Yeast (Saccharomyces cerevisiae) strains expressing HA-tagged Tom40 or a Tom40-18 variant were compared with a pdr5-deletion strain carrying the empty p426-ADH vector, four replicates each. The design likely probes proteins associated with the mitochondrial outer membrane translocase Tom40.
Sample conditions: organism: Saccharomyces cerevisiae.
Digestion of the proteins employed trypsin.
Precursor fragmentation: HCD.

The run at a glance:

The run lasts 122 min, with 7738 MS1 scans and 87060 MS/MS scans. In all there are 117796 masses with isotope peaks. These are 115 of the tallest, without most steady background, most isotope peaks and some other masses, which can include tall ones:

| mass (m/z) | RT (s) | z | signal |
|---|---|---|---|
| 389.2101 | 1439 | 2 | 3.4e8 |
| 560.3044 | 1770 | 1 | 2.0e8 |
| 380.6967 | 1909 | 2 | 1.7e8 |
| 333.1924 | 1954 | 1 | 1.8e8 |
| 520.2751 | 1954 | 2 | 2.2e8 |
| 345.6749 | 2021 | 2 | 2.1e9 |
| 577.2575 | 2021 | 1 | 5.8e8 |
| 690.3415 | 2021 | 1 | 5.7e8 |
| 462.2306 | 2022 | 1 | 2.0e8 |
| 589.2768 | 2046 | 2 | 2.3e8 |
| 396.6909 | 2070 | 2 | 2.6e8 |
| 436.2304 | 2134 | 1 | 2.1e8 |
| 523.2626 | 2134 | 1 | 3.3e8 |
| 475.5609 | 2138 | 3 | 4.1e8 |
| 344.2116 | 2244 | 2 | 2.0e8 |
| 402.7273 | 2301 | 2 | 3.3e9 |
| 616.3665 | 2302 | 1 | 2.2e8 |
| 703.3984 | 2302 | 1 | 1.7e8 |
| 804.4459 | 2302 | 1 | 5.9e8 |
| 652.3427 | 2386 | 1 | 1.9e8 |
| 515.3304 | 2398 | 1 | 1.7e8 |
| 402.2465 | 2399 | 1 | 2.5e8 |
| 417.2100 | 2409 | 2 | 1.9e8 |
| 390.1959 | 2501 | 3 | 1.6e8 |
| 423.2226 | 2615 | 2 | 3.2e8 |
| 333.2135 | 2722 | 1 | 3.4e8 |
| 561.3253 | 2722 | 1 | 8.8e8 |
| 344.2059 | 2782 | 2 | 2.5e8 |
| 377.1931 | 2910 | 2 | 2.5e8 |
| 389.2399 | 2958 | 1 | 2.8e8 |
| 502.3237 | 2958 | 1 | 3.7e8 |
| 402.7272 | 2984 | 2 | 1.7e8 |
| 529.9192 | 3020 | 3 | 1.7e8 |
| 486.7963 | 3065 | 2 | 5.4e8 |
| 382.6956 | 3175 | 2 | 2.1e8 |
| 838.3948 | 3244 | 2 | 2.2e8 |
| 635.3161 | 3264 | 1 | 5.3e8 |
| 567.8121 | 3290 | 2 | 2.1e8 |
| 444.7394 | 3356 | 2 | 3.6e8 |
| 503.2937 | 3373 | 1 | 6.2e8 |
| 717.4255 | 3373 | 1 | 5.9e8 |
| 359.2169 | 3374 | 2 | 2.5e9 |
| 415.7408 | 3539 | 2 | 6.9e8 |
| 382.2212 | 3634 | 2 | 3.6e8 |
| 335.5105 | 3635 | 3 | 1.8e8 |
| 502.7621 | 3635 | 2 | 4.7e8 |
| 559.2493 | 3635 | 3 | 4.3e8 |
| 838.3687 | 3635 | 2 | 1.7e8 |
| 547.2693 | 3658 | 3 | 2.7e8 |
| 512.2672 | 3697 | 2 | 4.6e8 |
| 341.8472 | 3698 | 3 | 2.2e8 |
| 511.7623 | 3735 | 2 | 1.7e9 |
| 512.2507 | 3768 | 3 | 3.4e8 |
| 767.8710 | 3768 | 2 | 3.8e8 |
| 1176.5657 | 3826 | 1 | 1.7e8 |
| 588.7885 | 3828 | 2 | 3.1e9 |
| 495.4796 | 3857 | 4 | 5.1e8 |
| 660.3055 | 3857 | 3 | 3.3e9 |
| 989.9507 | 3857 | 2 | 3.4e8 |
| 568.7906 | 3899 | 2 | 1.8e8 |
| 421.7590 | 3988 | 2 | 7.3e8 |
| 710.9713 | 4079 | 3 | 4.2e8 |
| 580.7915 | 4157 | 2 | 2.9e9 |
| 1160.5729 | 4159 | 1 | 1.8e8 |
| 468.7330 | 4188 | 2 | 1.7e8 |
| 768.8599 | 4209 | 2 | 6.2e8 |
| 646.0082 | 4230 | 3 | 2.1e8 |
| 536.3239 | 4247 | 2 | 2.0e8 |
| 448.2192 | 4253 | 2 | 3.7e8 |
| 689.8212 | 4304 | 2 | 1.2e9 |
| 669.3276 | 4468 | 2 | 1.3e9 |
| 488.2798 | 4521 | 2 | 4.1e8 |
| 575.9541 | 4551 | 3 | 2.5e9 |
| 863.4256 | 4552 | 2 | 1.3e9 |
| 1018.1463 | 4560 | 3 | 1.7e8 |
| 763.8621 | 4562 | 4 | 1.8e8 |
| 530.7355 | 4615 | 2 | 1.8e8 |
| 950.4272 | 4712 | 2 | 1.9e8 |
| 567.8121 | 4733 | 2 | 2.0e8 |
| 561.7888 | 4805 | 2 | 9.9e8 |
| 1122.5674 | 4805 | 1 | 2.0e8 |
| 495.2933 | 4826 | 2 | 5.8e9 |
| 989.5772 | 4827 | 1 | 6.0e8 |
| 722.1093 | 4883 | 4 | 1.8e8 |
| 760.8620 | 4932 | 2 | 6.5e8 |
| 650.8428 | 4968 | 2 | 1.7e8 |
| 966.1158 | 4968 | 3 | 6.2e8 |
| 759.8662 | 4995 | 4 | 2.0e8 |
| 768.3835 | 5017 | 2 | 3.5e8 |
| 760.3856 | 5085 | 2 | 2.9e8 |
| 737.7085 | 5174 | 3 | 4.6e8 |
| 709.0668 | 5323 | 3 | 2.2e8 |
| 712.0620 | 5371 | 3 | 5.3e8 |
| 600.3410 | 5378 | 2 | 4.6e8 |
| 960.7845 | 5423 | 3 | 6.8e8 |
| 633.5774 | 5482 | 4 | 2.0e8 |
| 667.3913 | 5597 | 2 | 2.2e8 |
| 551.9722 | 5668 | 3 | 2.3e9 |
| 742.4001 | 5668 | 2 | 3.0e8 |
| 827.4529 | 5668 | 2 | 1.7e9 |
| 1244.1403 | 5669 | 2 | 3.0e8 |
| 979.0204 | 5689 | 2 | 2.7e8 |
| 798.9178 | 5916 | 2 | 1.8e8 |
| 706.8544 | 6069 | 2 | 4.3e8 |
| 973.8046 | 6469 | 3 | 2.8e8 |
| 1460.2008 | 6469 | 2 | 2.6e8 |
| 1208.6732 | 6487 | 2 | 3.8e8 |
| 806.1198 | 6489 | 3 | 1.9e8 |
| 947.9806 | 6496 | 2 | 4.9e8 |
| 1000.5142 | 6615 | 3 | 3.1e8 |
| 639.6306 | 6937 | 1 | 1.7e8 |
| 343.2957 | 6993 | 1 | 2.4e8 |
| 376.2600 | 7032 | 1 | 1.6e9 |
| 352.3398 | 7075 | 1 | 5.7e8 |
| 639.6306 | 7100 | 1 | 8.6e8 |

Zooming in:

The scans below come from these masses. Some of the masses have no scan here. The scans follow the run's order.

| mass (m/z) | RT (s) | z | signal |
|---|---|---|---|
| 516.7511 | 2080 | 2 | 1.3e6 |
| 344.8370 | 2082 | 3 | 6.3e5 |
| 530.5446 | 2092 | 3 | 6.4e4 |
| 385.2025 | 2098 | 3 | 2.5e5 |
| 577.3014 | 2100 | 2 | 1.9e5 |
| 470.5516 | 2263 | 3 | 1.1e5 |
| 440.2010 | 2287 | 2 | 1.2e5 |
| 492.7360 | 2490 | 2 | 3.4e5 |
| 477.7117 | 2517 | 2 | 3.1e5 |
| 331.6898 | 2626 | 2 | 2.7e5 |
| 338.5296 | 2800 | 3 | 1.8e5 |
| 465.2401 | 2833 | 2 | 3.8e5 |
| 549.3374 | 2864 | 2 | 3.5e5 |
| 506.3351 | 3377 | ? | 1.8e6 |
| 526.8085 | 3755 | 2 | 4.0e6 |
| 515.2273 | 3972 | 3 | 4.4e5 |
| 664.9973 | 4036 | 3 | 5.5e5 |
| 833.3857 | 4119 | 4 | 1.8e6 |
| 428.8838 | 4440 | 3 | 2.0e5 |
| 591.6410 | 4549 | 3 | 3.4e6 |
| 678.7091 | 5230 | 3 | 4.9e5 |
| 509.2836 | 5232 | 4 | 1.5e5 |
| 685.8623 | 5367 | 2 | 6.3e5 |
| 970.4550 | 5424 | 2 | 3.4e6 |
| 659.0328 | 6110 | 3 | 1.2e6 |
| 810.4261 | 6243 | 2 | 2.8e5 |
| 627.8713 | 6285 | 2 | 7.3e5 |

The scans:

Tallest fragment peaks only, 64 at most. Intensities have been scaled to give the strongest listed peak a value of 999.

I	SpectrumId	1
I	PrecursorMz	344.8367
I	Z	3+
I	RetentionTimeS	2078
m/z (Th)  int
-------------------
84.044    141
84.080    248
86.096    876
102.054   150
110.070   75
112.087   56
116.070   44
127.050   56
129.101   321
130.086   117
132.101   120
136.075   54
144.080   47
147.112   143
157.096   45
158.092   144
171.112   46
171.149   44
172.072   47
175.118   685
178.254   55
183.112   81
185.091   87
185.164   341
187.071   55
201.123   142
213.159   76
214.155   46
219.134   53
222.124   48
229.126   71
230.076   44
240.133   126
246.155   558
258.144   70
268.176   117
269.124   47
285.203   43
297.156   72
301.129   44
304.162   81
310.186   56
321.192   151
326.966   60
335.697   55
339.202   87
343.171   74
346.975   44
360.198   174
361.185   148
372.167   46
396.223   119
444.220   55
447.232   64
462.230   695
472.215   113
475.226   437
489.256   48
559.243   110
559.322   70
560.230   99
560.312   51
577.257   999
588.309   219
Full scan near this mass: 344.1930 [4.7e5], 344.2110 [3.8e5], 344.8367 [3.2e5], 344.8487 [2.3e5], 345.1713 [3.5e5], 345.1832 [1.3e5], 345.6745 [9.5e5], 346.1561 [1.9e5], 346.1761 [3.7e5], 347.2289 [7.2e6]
First choice: EKVGEEDAR (fairly high)
Explained peaks:
84.044	E-H2O immonium
84.080	K-NH3 immonium
102.054	a1
112.087	R-NH3 immonium
158.092	y1-NH3
175.118	y1
229.126	y2-NH3
240.133	b2-H2O
246.155	y2
258.144	b2
301.129	y5-H2O++
339.202	b3-H2O
343.171	y3-H2O
361.185	y3
396.223	b4-H2O
472.215	y4-H2O

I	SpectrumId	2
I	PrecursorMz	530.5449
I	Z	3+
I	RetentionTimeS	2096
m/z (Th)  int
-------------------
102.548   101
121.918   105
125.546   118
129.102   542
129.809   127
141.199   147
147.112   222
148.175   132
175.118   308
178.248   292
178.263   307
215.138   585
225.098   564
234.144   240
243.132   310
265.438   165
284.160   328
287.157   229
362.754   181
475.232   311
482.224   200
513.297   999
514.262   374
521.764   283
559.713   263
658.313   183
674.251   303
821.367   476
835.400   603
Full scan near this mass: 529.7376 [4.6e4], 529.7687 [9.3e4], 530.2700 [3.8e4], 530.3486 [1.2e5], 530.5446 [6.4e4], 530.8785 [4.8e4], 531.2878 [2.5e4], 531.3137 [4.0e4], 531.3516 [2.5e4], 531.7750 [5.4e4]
First choice: LENDDDDDHDTASK (fairly high)
Explained peaks:
129.102	y1-H2O
147.112	y1
215.138	a2
234.144	y2
243.132	b2
559.713	y10++
658.313	y6
674.251	y12++

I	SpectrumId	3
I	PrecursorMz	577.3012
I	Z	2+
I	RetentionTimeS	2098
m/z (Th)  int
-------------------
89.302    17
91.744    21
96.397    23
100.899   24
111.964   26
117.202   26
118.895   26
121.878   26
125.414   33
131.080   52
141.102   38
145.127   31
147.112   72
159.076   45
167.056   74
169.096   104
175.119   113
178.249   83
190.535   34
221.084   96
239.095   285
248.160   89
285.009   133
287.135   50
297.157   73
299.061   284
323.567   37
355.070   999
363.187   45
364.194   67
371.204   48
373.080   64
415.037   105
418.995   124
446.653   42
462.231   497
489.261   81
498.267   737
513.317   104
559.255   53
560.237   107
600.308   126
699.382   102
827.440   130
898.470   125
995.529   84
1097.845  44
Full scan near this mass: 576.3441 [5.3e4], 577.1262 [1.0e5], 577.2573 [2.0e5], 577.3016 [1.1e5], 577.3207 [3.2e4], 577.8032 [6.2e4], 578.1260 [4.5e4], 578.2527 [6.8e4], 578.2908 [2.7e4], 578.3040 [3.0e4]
First choice: SAPAQVTQHSK (high)
Explained peaks:
131.080	a2
147.112	y1
159.076	b2
297.157	int(PAQ)
371.204	y3
489.261	y9-H2O++
498.267	y9++
600.308	y5
699.382	y6
827.440	y7
898.470	y8
995.529	y9

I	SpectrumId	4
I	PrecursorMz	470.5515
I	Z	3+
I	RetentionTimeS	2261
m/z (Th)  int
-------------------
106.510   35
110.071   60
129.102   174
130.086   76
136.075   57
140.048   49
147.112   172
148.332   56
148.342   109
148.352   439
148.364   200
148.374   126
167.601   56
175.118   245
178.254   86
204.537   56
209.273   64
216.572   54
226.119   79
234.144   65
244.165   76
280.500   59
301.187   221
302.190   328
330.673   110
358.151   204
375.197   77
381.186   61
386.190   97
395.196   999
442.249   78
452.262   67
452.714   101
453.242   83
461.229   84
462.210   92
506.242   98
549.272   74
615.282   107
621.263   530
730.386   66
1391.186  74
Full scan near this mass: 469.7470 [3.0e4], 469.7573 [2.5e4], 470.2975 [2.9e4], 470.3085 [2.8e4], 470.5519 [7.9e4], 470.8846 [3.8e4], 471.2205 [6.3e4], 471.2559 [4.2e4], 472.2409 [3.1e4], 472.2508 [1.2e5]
First choice: YRADDEREAER (high)
Explained peaks:
136.075	Y immonium
175.118	y1
330.673	y5++
375.197	y3
386.190	y6-H2O++
395.196	y6++
452.714	y7++
506.242	b4
615.282	y10-NH3++
621.263	b5

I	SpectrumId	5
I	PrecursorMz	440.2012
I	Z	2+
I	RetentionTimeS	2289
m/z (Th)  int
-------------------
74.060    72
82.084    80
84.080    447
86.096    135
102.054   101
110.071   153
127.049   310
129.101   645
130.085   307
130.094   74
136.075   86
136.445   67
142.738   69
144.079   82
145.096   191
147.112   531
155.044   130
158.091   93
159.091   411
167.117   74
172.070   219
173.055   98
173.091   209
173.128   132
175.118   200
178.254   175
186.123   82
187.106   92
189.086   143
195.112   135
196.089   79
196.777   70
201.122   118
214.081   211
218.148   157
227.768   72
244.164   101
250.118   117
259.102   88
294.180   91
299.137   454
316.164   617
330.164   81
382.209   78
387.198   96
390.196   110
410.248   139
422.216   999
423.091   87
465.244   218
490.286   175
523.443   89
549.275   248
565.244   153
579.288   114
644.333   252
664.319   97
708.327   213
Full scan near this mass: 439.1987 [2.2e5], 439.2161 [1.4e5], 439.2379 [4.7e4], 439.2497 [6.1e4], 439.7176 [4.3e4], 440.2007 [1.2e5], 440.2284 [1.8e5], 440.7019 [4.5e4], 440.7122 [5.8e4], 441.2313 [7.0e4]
First choice: GNENGNFK (fairly high)
Explained peaks:
84.080	K-NH3 immonium
102.054	E immonium
129.101	y1-H2O
130.085	y1-NH3
144.079	a2
147.112	y1
155.044	b2-NH3
172.070	b2
294.180	y2
465.244	y4
579.288	y5
708.327	y6

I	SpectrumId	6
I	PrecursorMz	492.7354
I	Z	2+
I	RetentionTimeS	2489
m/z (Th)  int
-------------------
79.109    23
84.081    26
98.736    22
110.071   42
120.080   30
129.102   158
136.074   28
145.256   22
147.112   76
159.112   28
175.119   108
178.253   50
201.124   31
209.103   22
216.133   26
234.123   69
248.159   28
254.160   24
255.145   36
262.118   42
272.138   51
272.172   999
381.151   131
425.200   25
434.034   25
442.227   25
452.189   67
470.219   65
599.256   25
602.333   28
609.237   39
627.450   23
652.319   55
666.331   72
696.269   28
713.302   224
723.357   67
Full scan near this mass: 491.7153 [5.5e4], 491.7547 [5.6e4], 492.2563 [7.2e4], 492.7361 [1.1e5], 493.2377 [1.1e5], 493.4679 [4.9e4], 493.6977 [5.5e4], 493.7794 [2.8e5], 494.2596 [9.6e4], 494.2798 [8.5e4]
First choice: NFAHQDPR (high)
Explained peaks:
110.071	H immonium
120.080	F immonium
175.119	y1
209.103	int(AH)
234.123	a2
254.160	y2-H2O
255.145	y2-NH3
262.118	b2
272.172	y2
381.151	int(HQD)
452.189	int(AHQD)
470.219	b4
652.319	y5
696.269	b6-NH3
713.302	b6
723.357	y6

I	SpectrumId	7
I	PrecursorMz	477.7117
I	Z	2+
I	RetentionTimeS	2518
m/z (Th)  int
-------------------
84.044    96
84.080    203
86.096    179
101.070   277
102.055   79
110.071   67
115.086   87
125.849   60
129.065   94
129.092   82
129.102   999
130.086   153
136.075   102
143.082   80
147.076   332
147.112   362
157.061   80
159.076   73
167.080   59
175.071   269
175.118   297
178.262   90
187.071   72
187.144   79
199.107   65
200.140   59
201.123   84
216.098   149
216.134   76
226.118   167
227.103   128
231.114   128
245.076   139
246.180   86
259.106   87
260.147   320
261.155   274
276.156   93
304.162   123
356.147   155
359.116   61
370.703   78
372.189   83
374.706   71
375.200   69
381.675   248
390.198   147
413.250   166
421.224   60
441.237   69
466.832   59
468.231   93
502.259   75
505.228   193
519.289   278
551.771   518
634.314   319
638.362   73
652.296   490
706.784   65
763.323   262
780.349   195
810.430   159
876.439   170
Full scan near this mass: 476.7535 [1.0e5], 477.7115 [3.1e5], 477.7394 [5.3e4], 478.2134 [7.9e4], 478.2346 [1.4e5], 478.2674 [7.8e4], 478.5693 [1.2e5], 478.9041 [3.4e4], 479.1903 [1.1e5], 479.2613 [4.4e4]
First choice: SSQFDENK (high)
Explained peaks:
84.044	E-H2O immonium
84.080	K-NH3 immonium
101.070	Q immonium
102.055	E immonium
129.102	y1-H2O
130.086	y1-NH3
147.076	a2
147.112	y1
157.061	b2-H2O
175.071	b2
261.155	y2
359.116	int(DEN)
372.189	y3-H2O
381.675	y6-H2O++
390.198	y3
505.228	y4
652.296	y5
763.323	y6-NH3
780.349	y6

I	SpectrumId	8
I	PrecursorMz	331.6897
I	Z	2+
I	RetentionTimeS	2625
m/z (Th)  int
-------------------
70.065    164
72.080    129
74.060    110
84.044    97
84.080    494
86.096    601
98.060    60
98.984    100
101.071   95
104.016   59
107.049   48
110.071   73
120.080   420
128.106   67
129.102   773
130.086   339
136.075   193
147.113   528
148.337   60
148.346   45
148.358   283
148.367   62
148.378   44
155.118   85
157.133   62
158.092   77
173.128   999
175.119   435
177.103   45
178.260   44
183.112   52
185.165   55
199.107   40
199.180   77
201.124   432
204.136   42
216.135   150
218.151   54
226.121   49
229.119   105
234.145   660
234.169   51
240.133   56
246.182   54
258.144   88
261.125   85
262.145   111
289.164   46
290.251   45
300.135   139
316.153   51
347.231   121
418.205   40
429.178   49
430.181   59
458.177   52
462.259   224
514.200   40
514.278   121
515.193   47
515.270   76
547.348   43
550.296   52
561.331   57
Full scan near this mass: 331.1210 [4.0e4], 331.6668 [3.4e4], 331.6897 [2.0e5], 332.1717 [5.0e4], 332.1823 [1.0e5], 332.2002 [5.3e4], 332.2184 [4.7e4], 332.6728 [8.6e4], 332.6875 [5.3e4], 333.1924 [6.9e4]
First choice: TVSLSGV (medium)
Explained peaks:
72.080	V immonium
74.060	a1
86.096	L/I immonium
173.128	a2
183.112	b2-H2O
201.124	b2
240.133	int(LSG-H2O)
258.144	int(LSG)
262.145	y3
462.259	y5
561.331	y6

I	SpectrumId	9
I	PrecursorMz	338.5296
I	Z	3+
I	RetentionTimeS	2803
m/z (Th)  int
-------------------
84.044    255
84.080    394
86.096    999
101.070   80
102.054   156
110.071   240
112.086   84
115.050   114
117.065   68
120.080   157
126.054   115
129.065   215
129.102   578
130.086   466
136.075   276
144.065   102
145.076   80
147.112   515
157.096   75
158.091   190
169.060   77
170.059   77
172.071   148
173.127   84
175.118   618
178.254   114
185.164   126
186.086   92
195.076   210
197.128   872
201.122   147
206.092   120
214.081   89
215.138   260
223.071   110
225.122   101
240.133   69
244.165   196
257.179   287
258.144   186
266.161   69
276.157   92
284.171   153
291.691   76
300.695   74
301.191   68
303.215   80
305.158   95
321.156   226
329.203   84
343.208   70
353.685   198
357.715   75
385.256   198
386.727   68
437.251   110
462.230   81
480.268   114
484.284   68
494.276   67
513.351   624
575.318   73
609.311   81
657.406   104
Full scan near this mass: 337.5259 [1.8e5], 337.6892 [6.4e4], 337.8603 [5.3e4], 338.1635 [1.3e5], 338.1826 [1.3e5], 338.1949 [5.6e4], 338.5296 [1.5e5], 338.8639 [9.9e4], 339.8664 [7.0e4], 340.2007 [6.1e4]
First choice: EIGGGSPIRK (high)
Explained peaks:
84.044	E-H2O immonium
84.080	K-NH3 immonium
86.096	L/I immonium
102.054	a1
112.086	R-NH3 immonium
129.102	y1-H2O
130.086	y1-NH3
147.112	y1
172.071	int(GGG)
215.138	a2
225.122	b2-H2O
257.179	y4++
291.691	y5-H2O++
300.695	y5++
303.215	y2
329.203	y6++
357.715	y7++
513.351	y4
657.406	y6

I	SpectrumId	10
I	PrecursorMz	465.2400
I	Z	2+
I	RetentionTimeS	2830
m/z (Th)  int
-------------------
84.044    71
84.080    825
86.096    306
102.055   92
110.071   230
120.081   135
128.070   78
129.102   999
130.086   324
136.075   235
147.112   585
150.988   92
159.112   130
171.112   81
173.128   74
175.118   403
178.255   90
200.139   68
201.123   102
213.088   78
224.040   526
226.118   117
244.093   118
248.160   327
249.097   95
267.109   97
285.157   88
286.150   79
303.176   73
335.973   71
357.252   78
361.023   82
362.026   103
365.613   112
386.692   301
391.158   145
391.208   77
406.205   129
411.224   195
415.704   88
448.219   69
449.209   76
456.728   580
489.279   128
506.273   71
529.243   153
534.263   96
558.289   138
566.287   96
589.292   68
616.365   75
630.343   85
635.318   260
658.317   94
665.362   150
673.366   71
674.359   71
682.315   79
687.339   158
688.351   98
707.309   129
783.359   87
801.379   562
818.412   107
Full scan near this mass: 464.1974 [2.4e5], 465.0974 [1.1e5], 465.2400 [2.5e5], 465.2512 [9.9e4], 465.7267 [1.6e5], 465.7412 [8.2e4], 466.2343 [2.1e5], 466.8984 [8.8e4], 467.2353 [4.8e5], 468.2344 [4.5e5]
First choice: KNEFYTK (high)
Explained peaks:
84.044	E-H2O immonium
84.080	K-NH3 immonium
102.055	E immonium
120.081	F immonium
129.102	y1-H2O
130.086	y1-NH3
136.075	Y immonium
147.112	y1
226.118	b2-NH3
248.160	y2
391.158	int(NEF)
411.224	y3
456.728	precursor-NH3++
558.289	y4
682.315	b5
687.339	y5
783.359	b6
801.379	y6

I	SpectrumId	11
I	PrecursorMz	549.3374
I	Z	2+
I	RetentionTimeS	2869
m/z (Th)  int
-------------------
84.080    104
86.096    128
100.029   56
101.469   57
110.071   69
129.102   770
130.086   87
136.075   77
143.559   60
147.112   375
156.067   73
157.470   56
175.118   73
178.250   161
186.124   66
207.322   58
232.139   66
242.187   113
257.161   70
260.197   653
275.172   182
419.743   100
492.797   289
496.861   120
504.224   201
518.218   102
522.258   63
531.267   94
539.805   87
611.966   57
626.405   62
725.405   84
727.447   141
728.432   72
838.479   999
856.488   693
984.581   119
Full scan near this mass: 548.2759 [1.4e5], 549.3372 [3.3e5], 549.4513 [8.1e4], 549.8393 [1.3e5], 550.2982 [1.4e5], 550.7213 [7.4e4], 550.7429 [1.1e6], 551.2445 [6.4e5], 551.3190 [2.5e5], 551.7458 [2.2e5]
First choice: IKEVRPDIK (high)
Explained peaks:
84.080	K-NH3 immonium
86.096	L/I immonium
129.102	y1-H2O
130.086	y1-NH3
147.112	y1
242.187	b2
260.197	y2
419.743	b7++
492.797	y8++
626.405	b5
727.447	y6
838.479	b7
856.488	y7
984.581	y8

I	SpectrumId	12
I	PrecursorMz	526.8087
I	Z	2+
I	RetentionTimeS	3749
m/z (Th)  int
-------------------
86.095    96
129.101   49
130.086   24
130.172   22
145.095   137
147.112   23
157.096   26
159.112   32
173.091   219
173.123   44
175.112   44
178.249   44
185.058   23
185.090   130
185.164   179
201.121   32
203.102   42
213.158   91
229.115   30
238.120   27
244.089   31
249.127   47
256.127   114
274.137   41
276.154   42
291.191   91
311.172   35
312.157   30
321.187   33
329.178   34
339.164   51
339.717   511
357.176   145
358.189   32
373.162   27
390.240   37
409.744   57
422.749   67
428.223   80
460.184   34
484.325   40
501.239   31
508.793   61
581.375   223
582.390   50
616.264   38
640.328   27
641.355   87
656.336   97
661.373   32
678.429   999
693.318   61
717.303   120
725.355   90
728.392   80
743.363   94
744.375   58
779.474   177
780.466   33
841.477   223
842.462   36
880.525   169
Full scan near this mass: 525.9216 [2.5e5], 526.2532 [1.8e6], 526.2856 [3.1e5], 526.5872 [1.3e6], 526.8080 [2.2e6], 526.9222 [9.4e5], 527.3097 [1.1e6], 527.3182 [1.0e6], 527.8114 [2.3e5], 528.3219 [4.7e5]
First choice: TATTPPPVLR (high)
Explained peaks:
86.095	L/I immonium
145.095	a2
173.091	b2
185.090	int(TT-H2O)
185.164	int(VL-CO)
203.102	int(TT)
213.158	int(VL)
256.127	b3-H2O
274.137	b3
291.191	y5++
339.717	y6++
357.176	b4-H2O
390.240	y7++
484.325	y4
581.375	y5
678.429	y6
779.474	y7
880.525	y8

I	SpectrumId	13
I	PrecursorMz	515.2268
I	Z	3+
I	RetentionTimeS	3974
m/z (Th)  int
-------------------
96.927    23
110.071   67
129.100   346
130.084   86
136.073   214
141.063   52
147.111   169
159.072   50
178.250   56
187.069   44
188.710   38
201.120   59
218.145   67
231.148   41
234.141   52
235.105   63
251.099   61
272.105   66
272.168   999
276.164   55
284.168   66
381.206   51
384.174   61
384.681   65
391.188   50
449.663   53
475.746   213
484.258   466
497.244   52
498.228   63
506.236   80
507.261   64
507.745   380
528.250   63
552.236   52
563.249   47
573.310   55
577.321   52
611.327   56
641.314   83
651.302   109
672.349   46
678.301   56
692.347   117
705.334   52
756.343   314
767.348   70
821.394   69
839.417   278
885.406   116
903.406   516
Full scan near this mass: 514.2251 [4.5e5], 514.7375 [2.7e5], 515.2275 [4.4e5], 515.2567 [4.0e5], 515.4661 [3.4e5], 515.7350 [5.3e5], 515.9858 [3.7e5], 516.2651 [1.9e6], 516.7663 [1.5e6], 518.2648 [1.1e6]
First choice: GEHIDWQDDDVSK (medium)
Explained peaks:
110.071	H immonium
129.100	y1-H2O
130.084	y1-NH3
147.111	y1
187.069	b2
234.141	y2
552.236	b5
678.301	y6

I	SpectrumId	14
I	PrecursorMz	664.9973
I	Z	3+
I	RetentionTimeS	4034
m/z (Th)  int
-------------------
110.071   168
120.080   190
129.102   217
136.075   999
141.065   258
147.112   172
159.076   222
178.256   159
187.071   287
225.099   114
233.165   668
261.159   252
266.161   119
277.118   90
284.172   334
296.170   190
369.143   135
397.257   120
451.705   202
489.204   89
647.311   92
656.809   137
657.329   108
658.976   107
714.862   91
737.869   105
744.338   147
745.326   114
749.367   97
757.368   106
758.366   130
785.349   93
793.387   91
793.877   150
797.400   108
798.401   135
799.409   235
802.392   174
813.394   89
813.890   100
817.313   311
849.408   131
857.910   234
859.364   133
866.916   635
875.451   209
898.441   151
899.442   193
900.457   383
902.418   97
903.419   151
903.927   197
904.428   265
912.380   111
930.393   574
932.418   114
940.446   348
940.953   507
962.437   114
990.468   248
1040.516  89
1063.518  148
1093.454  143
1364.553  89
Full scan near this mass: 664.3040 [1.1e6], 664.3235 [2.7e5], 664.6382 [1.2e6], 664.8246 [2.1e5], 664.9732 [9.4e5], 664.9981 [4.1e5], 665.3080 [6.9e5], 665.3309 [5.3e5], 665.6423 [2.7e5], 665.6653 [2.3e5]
First choice: LFEEQLDKN[Deamidated]NEDEKLK (fairly high) / LFEEQLDKNN[Deamidated]EDEKLK (very low)
Same sequence; the site is what is uncertain.
Explained peaks, assuming the first:
120.080	F immonium
129.102	y1-H2O
147.112	y1
233.165	a2
261.159	b2
647.311	b5
737.869	y12++
793.387	y13-H2O++
793.877	y13-NH3++
802.392	y13++
857.910	y14-H2O++
866.916	y14++
875.451	y7
940.446	y15++
940.953	y15++ isotope
990.468	y8

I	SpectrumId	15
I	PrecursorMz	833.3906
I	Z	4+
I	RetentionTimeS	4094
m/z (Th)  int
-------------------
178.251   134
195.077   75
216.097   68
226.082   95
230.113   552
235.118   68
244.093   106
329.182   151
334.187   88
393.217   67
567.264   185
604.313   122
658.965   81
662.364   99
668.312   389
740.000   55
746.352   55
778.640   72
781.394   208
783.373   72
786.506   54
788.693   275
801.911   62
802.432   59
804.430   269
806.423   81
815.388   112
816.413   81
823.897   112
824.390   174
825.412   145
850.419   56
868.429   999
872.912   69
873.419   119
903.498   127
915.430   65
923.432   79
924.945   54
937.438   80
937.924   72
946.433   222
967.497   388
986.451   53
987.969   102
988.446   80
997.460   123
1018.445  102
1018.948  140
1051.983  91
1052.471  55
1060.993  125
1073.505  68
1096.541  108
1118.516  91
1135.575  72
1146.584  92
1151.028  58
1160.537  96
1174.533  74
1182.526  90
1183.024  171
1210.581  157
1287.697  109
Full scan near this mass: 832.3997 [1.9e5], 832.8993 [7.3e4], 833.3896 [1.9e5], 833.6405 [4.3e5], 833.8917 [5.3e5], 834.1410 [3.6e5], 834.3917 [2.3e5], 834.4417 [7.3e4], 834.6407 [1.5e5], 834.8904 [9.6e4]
First choice: TQVPHVYTM[+31.9898]SPTKEEMTQNEVSITC[+71.0371]M[+15.9949]VK (very low) / TQVPHVYTMSPTKEEM[+31.9898]TQNEVSITC[+71.0371]M[+15.9949]VK (very low)
Same sequence; the site is what is uncertain.
Explained peaks, assuming the first:
216.097	int(NE-CO)
226.082	int(NE-H2O)
230.113	b2
235.118	int(PH)
244.093	int(NE)
329.182	b3
334.187	int(VPH)
393.217	y3
567.264	y4
604.313	y5-CH4SO
662.364	b6
668.312	y5
781.394	y6
788.693	b20+++
804.430	y7-CH4SO
850.419	y7-H2O
868.429	y7
903.498	y8-CH4SO
923.432	y23+++
937.924	b16-NH3++
946.433	b16++
967.497	y8
988.446	b17-NH3++
1051.983	b18-H2O++
1052.471	b18-NH3++
1060.993	b18++
1096.541	y9
1146.584	y10-CH4SO
1182.526	b20++
1183.024	b20++ isotope
1210.581	y10

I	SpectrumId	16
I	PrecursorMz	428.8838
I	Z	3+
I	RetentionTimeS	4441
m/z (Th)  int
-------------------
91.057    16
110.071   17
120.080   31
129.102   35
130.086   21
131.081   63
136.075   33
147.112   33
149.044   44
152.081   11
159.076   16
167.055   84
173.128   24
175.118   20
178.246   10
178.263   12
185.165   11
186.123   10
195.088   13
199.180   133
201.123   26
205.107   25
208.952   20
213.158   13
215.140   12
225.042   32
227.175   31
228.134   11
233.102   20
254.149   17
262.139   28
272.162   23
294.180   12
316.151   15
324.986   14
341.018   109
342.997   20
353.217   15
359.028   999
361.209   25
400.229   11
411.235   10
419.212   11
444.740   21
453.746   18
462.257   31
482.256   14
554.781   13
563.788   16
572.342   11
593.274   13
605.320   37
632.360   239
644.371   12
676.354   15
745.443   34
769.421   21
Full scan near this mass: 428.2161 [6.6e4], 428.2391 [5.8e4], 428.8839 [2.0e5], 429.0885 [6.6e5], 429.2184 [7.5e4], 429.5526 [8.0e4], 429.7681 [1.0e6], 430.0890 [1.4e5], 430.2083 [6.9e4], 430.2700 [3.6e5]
First choice: SAYGHTVQFFK (fairly high)
Explained peaks:
110.071	H immonium
120.080	F immonium
129.102	y1-H2O
130.086	y1-NH3
131.081	a2
136.075	Y immonium
147.112	y1
159.076	b2
294.180	y2
444.740	y7-H2O++
453.746	y7++
482.256	y8++
554.781	y9-H2O++
563.788	y9++
769.421	y6

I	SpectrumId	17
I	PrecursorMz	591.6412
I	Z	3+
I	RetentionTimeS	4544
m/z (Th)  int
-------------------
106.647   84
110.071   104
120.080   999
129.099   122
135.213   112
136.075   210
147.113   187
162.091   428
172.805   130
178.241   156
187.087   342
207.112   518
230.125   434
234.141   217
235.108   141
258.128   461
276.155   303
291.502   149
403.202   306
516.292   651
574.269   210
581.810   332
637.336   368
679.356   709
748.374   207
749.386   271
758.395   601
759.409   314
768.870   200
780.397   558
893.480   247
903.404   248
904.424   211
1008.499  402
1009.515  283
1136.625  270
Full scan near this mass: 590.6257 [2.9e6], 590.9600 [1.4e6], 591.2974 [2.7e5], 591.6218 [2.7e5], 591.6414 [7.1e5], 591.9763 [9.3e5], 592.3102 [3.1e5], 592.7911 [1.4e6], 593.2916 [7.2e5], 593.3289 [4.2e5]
First choice: AWELHKDITYLNNR (high)
Explained peaks:
110.071	H immonium
136.075	Y immonium
230.125	a2
258.128	b2
403.202	y3
516.292	y4
637.336	y10++
679.356	y5
748.374	b6-NH3
749.386	y12-H2O++
758.395	y12++
780.397	y6
893.480	y7
1008.499	y8
1136.625	y9

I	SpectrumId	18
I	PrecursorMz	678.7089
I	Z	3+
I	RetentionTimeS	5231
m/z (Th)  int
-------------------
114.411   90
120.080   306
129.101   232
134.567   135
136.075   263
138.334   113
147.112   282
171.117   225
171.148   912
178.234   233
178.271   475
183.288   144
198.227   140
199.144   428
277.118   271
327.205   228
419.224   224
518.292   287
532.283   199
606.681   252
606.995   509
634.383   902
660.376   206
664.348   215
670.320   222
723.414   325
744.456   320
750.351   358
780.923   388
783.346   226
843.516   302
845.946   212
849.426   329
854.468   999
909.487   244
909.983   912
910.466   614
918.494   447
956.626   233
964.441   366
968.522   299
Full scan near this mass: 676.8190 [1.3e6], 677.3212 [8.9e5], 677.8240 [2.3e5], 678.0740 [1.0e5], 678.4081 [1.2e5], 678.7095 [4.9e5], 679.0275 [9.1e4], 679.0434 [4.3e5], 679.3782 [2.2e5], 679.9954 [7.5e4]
First choice: VVQFDAGSHHLVLLSNLGK (high)
Explained peaks:
120.080	F immonium
129.101	y1-H2O
147.112	y1
171.148	a2
199.144	b2
327.205	b3
518.292	y5
723.414	y14++
744.456	y7
780.923	y15++
843.516	y8
845.946	y16-NH3++
854.468	y16++
909.487	y17-H2O++
909.983	y17-NH3++
918.494	y17++
956.626	y9

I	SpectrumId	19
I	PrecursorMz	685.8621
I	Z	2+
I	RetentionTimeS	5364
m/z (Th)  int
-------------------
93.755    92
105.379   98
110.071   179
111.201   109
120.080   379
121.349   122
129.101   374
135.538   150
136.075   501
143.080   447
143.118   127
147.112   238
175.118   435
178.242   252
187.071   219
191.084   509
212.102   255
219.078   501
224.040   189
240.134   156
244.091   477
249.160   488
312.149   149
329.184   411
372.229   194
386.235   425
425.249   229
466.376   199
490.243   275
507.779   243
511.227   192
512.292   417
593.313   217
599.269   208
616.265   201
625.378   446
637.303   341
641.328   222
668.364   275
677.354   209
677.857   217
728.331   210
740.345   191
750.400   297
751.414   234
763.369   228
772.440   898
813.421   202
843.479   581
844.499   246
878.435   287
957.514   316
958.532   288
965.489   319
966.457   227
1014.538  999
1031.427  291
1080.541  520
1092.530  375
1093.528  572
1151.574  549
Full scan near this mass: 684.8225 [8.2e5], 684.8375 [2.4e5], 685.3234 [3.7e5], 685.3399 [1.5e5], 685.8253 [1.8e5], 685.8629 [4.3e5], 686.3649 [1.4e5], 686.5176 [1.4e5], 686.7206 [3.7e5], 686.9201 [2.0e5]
First choice: GEGLGNAFLSHIR (high)
Explained peaks:
110.071	H immonium
120.080	F immonium
175.118	y1
187.071	b2
244.091	b3
507.779	y9++
512.292	y4
599.269	b7
625.378	y5
677.354	precursor-NH3++
677.857	precursor-NH3++ isotope
728.331	b8-H2O
772.440	y6
843.479	y7
957.514	y8
1014.538	y9

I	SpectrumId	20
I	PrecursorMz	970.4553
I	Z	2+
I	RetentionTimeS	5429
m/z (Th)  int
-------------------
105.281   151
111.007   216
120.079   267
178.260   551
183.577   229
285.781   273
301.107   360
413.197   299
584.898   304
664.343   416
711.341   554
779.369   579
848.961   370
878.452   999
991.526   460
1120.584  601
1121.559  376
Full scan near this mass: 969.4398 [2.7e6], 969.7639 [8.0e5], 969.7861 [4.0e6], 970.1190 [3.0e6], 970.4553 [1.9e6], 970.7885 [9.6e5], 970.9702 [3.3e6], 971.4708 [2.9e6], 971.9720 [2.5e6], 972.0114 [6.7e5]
First choice: no peptide assigned

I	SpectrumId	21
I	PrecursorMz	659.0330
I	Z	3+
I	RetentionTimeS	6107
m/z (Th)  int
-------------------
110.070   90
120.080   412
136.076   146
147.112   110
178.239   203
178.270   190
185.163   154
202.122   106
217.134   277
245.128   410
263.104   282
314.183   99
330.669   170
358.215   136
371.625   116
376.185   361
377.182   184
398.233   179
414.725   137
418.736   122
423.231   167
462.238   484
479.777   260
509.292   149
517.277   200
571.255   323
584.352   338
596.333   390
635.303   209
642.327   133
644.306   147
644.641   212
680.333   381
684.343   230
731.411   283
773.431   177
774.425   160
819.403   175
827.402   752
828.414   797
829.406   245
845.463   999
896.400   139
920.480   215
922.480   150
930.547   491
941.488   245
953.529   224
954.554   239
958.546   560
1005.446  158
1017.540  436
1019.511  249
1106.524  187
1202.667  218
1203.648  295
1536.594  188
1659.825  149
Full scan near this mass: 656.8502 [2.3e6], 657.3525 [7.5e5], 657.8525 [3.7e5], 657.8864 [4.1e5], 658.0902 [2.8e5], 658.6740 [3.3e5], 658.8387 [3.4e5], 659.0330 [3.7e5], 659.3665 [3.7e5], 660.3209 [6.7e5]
First choice: RLVNTFNLPFLPTPM[Oxidation]AK (high)
Explained peaks:
120.080	F immonium
147.112	y1
330.669	y6++
358.215	int(LPF)
414.725	b7-NH3++
423.231	b7++
462.238	y4
479.777	b8++
584.352	b5
642.327	y6-H2O
731.411	b6
773.431	y7
845.463	b7
920.480	y8
930.547	a8
958.546	b8
1017.540	y9
1202.667	b10

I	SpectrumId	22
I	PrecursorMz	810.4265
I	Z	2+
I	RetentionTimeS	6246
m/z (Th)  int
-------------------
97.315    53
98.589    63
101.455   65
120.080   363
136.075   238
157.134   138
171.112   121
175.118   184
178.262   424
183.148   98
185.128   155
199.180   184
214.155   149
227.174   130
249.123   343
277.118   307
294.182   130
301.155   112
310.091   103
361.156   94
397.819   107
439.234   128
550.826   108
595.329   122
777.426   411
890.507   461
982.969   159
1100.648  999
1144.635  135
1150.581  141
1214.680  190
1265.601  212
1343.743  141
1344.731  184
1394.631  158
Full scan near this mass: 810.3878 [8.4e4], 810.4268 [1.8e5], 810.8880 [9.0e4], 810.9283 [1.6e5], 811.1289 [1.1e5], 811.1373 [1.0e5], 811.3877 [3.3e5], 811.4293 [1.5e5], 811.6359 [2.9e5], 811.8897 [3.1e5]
First choice: FEENPIINFEIVR (high)
Explained peaks:
120.080	F immonium
175.118	y1
199.180	int(II-CO)
227.174	int(II)
249.123	a2
277.118	b2
550.826	y9++
777.426	y6
890.507	y7
1100.648	y9
1214.680	y10
1343.743	y11

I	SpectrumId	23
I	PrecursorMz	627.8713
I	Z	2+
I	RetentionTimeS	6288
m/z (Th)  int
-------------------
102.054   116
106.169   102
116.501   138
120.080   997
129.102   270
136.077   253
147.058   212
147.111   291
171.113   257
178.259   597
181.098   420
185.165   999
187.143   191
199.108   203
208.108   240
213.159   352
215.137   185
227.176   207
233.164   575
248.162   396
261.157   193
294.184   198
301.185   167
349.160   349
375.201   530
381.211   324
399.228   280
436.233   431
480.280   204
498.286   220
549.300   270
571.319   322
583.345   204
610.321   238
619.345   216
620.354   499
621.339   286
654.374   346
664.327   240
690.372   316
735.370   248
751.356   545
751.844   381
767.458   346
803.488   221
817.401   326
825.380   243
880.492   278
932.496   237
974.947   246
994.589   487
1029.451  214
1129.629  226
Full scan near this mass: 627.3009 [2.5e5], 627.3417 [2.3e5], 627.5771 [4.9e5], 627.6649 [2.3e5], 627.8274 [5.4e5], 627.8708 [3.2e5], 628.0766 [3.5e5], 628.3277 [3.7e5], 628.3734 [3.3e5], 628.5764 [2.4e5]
First choice: IFNLLAHWIK (high)
Explained peaks:
120.080	F immonium
129.102	y1-H2O
147.111	y1
233.164	a2
261.157	b2
375.201	b3
498.286	b8++
571.319	y9++
583.345	y4
654.374	y5
767.458	y6
994.589	y8

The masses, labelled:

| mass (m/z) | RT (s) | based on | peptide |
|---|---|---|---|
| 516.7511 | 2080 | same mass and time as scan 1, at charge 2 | EKVGEEDAR |
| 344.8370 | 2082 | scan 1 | EKVGEEDAR |
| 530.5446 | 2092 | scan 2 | LENDDDDDHDTASK |
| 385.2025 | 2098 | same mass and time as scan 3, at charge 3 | SAPAQVTQHSK |
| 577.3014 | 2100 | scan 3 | SAPAQVTQHSK |
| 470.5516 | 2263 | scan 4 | YRADDEREAER |
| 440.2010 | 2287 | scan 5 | GNENGNFK |
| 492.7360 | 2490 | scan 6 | NFAHQDPR |
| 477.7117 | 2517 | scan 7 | SSQFDENK |
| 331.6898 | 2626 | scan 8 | TVSLSGV (uncertain) |
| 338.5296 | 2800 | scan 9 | EIGGGSPIRK |
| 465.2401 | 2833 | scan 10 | KNEFYTK |
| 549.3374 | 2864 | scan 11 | IKEVRPDIK |
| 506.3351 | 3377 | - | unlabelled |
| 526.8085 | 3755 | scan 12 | TATTPPPVLR |
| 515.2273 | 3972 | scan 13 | GEHIDWQDDDVSK (uncertain) |
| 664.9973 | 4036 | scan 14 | LFEEQLDKN[Deamidated]NEDEKLK (site uncertain) |
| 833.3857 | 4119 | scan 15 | TQVPHVYTM[+31.9898]SPTKEEMTQNEVSITC[+71.0371]M[+15.9949]VK (only a guess) |
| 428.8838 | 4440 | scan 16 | SAYGHTVQFFK |
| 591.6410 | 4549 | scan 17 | AWELHKDITYLNNR |
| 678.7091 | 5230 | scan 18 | VVQFDAGSHHLVLLSNLGK |
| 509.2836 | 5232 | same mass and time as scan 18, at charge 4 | VVQFDAGSHHLVLLSNLGK |
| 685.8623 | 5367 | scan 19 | GEGLGNAFLSHIR |
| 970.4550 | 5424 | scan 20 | unlabelled |
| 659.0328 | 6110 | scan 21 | RLVNTFNLPFLPTPM[Oxidation]AK |
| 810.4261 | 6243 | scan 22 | FEENPIINFEIVR |
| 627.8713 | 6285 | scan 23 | IFNLLAHWIK |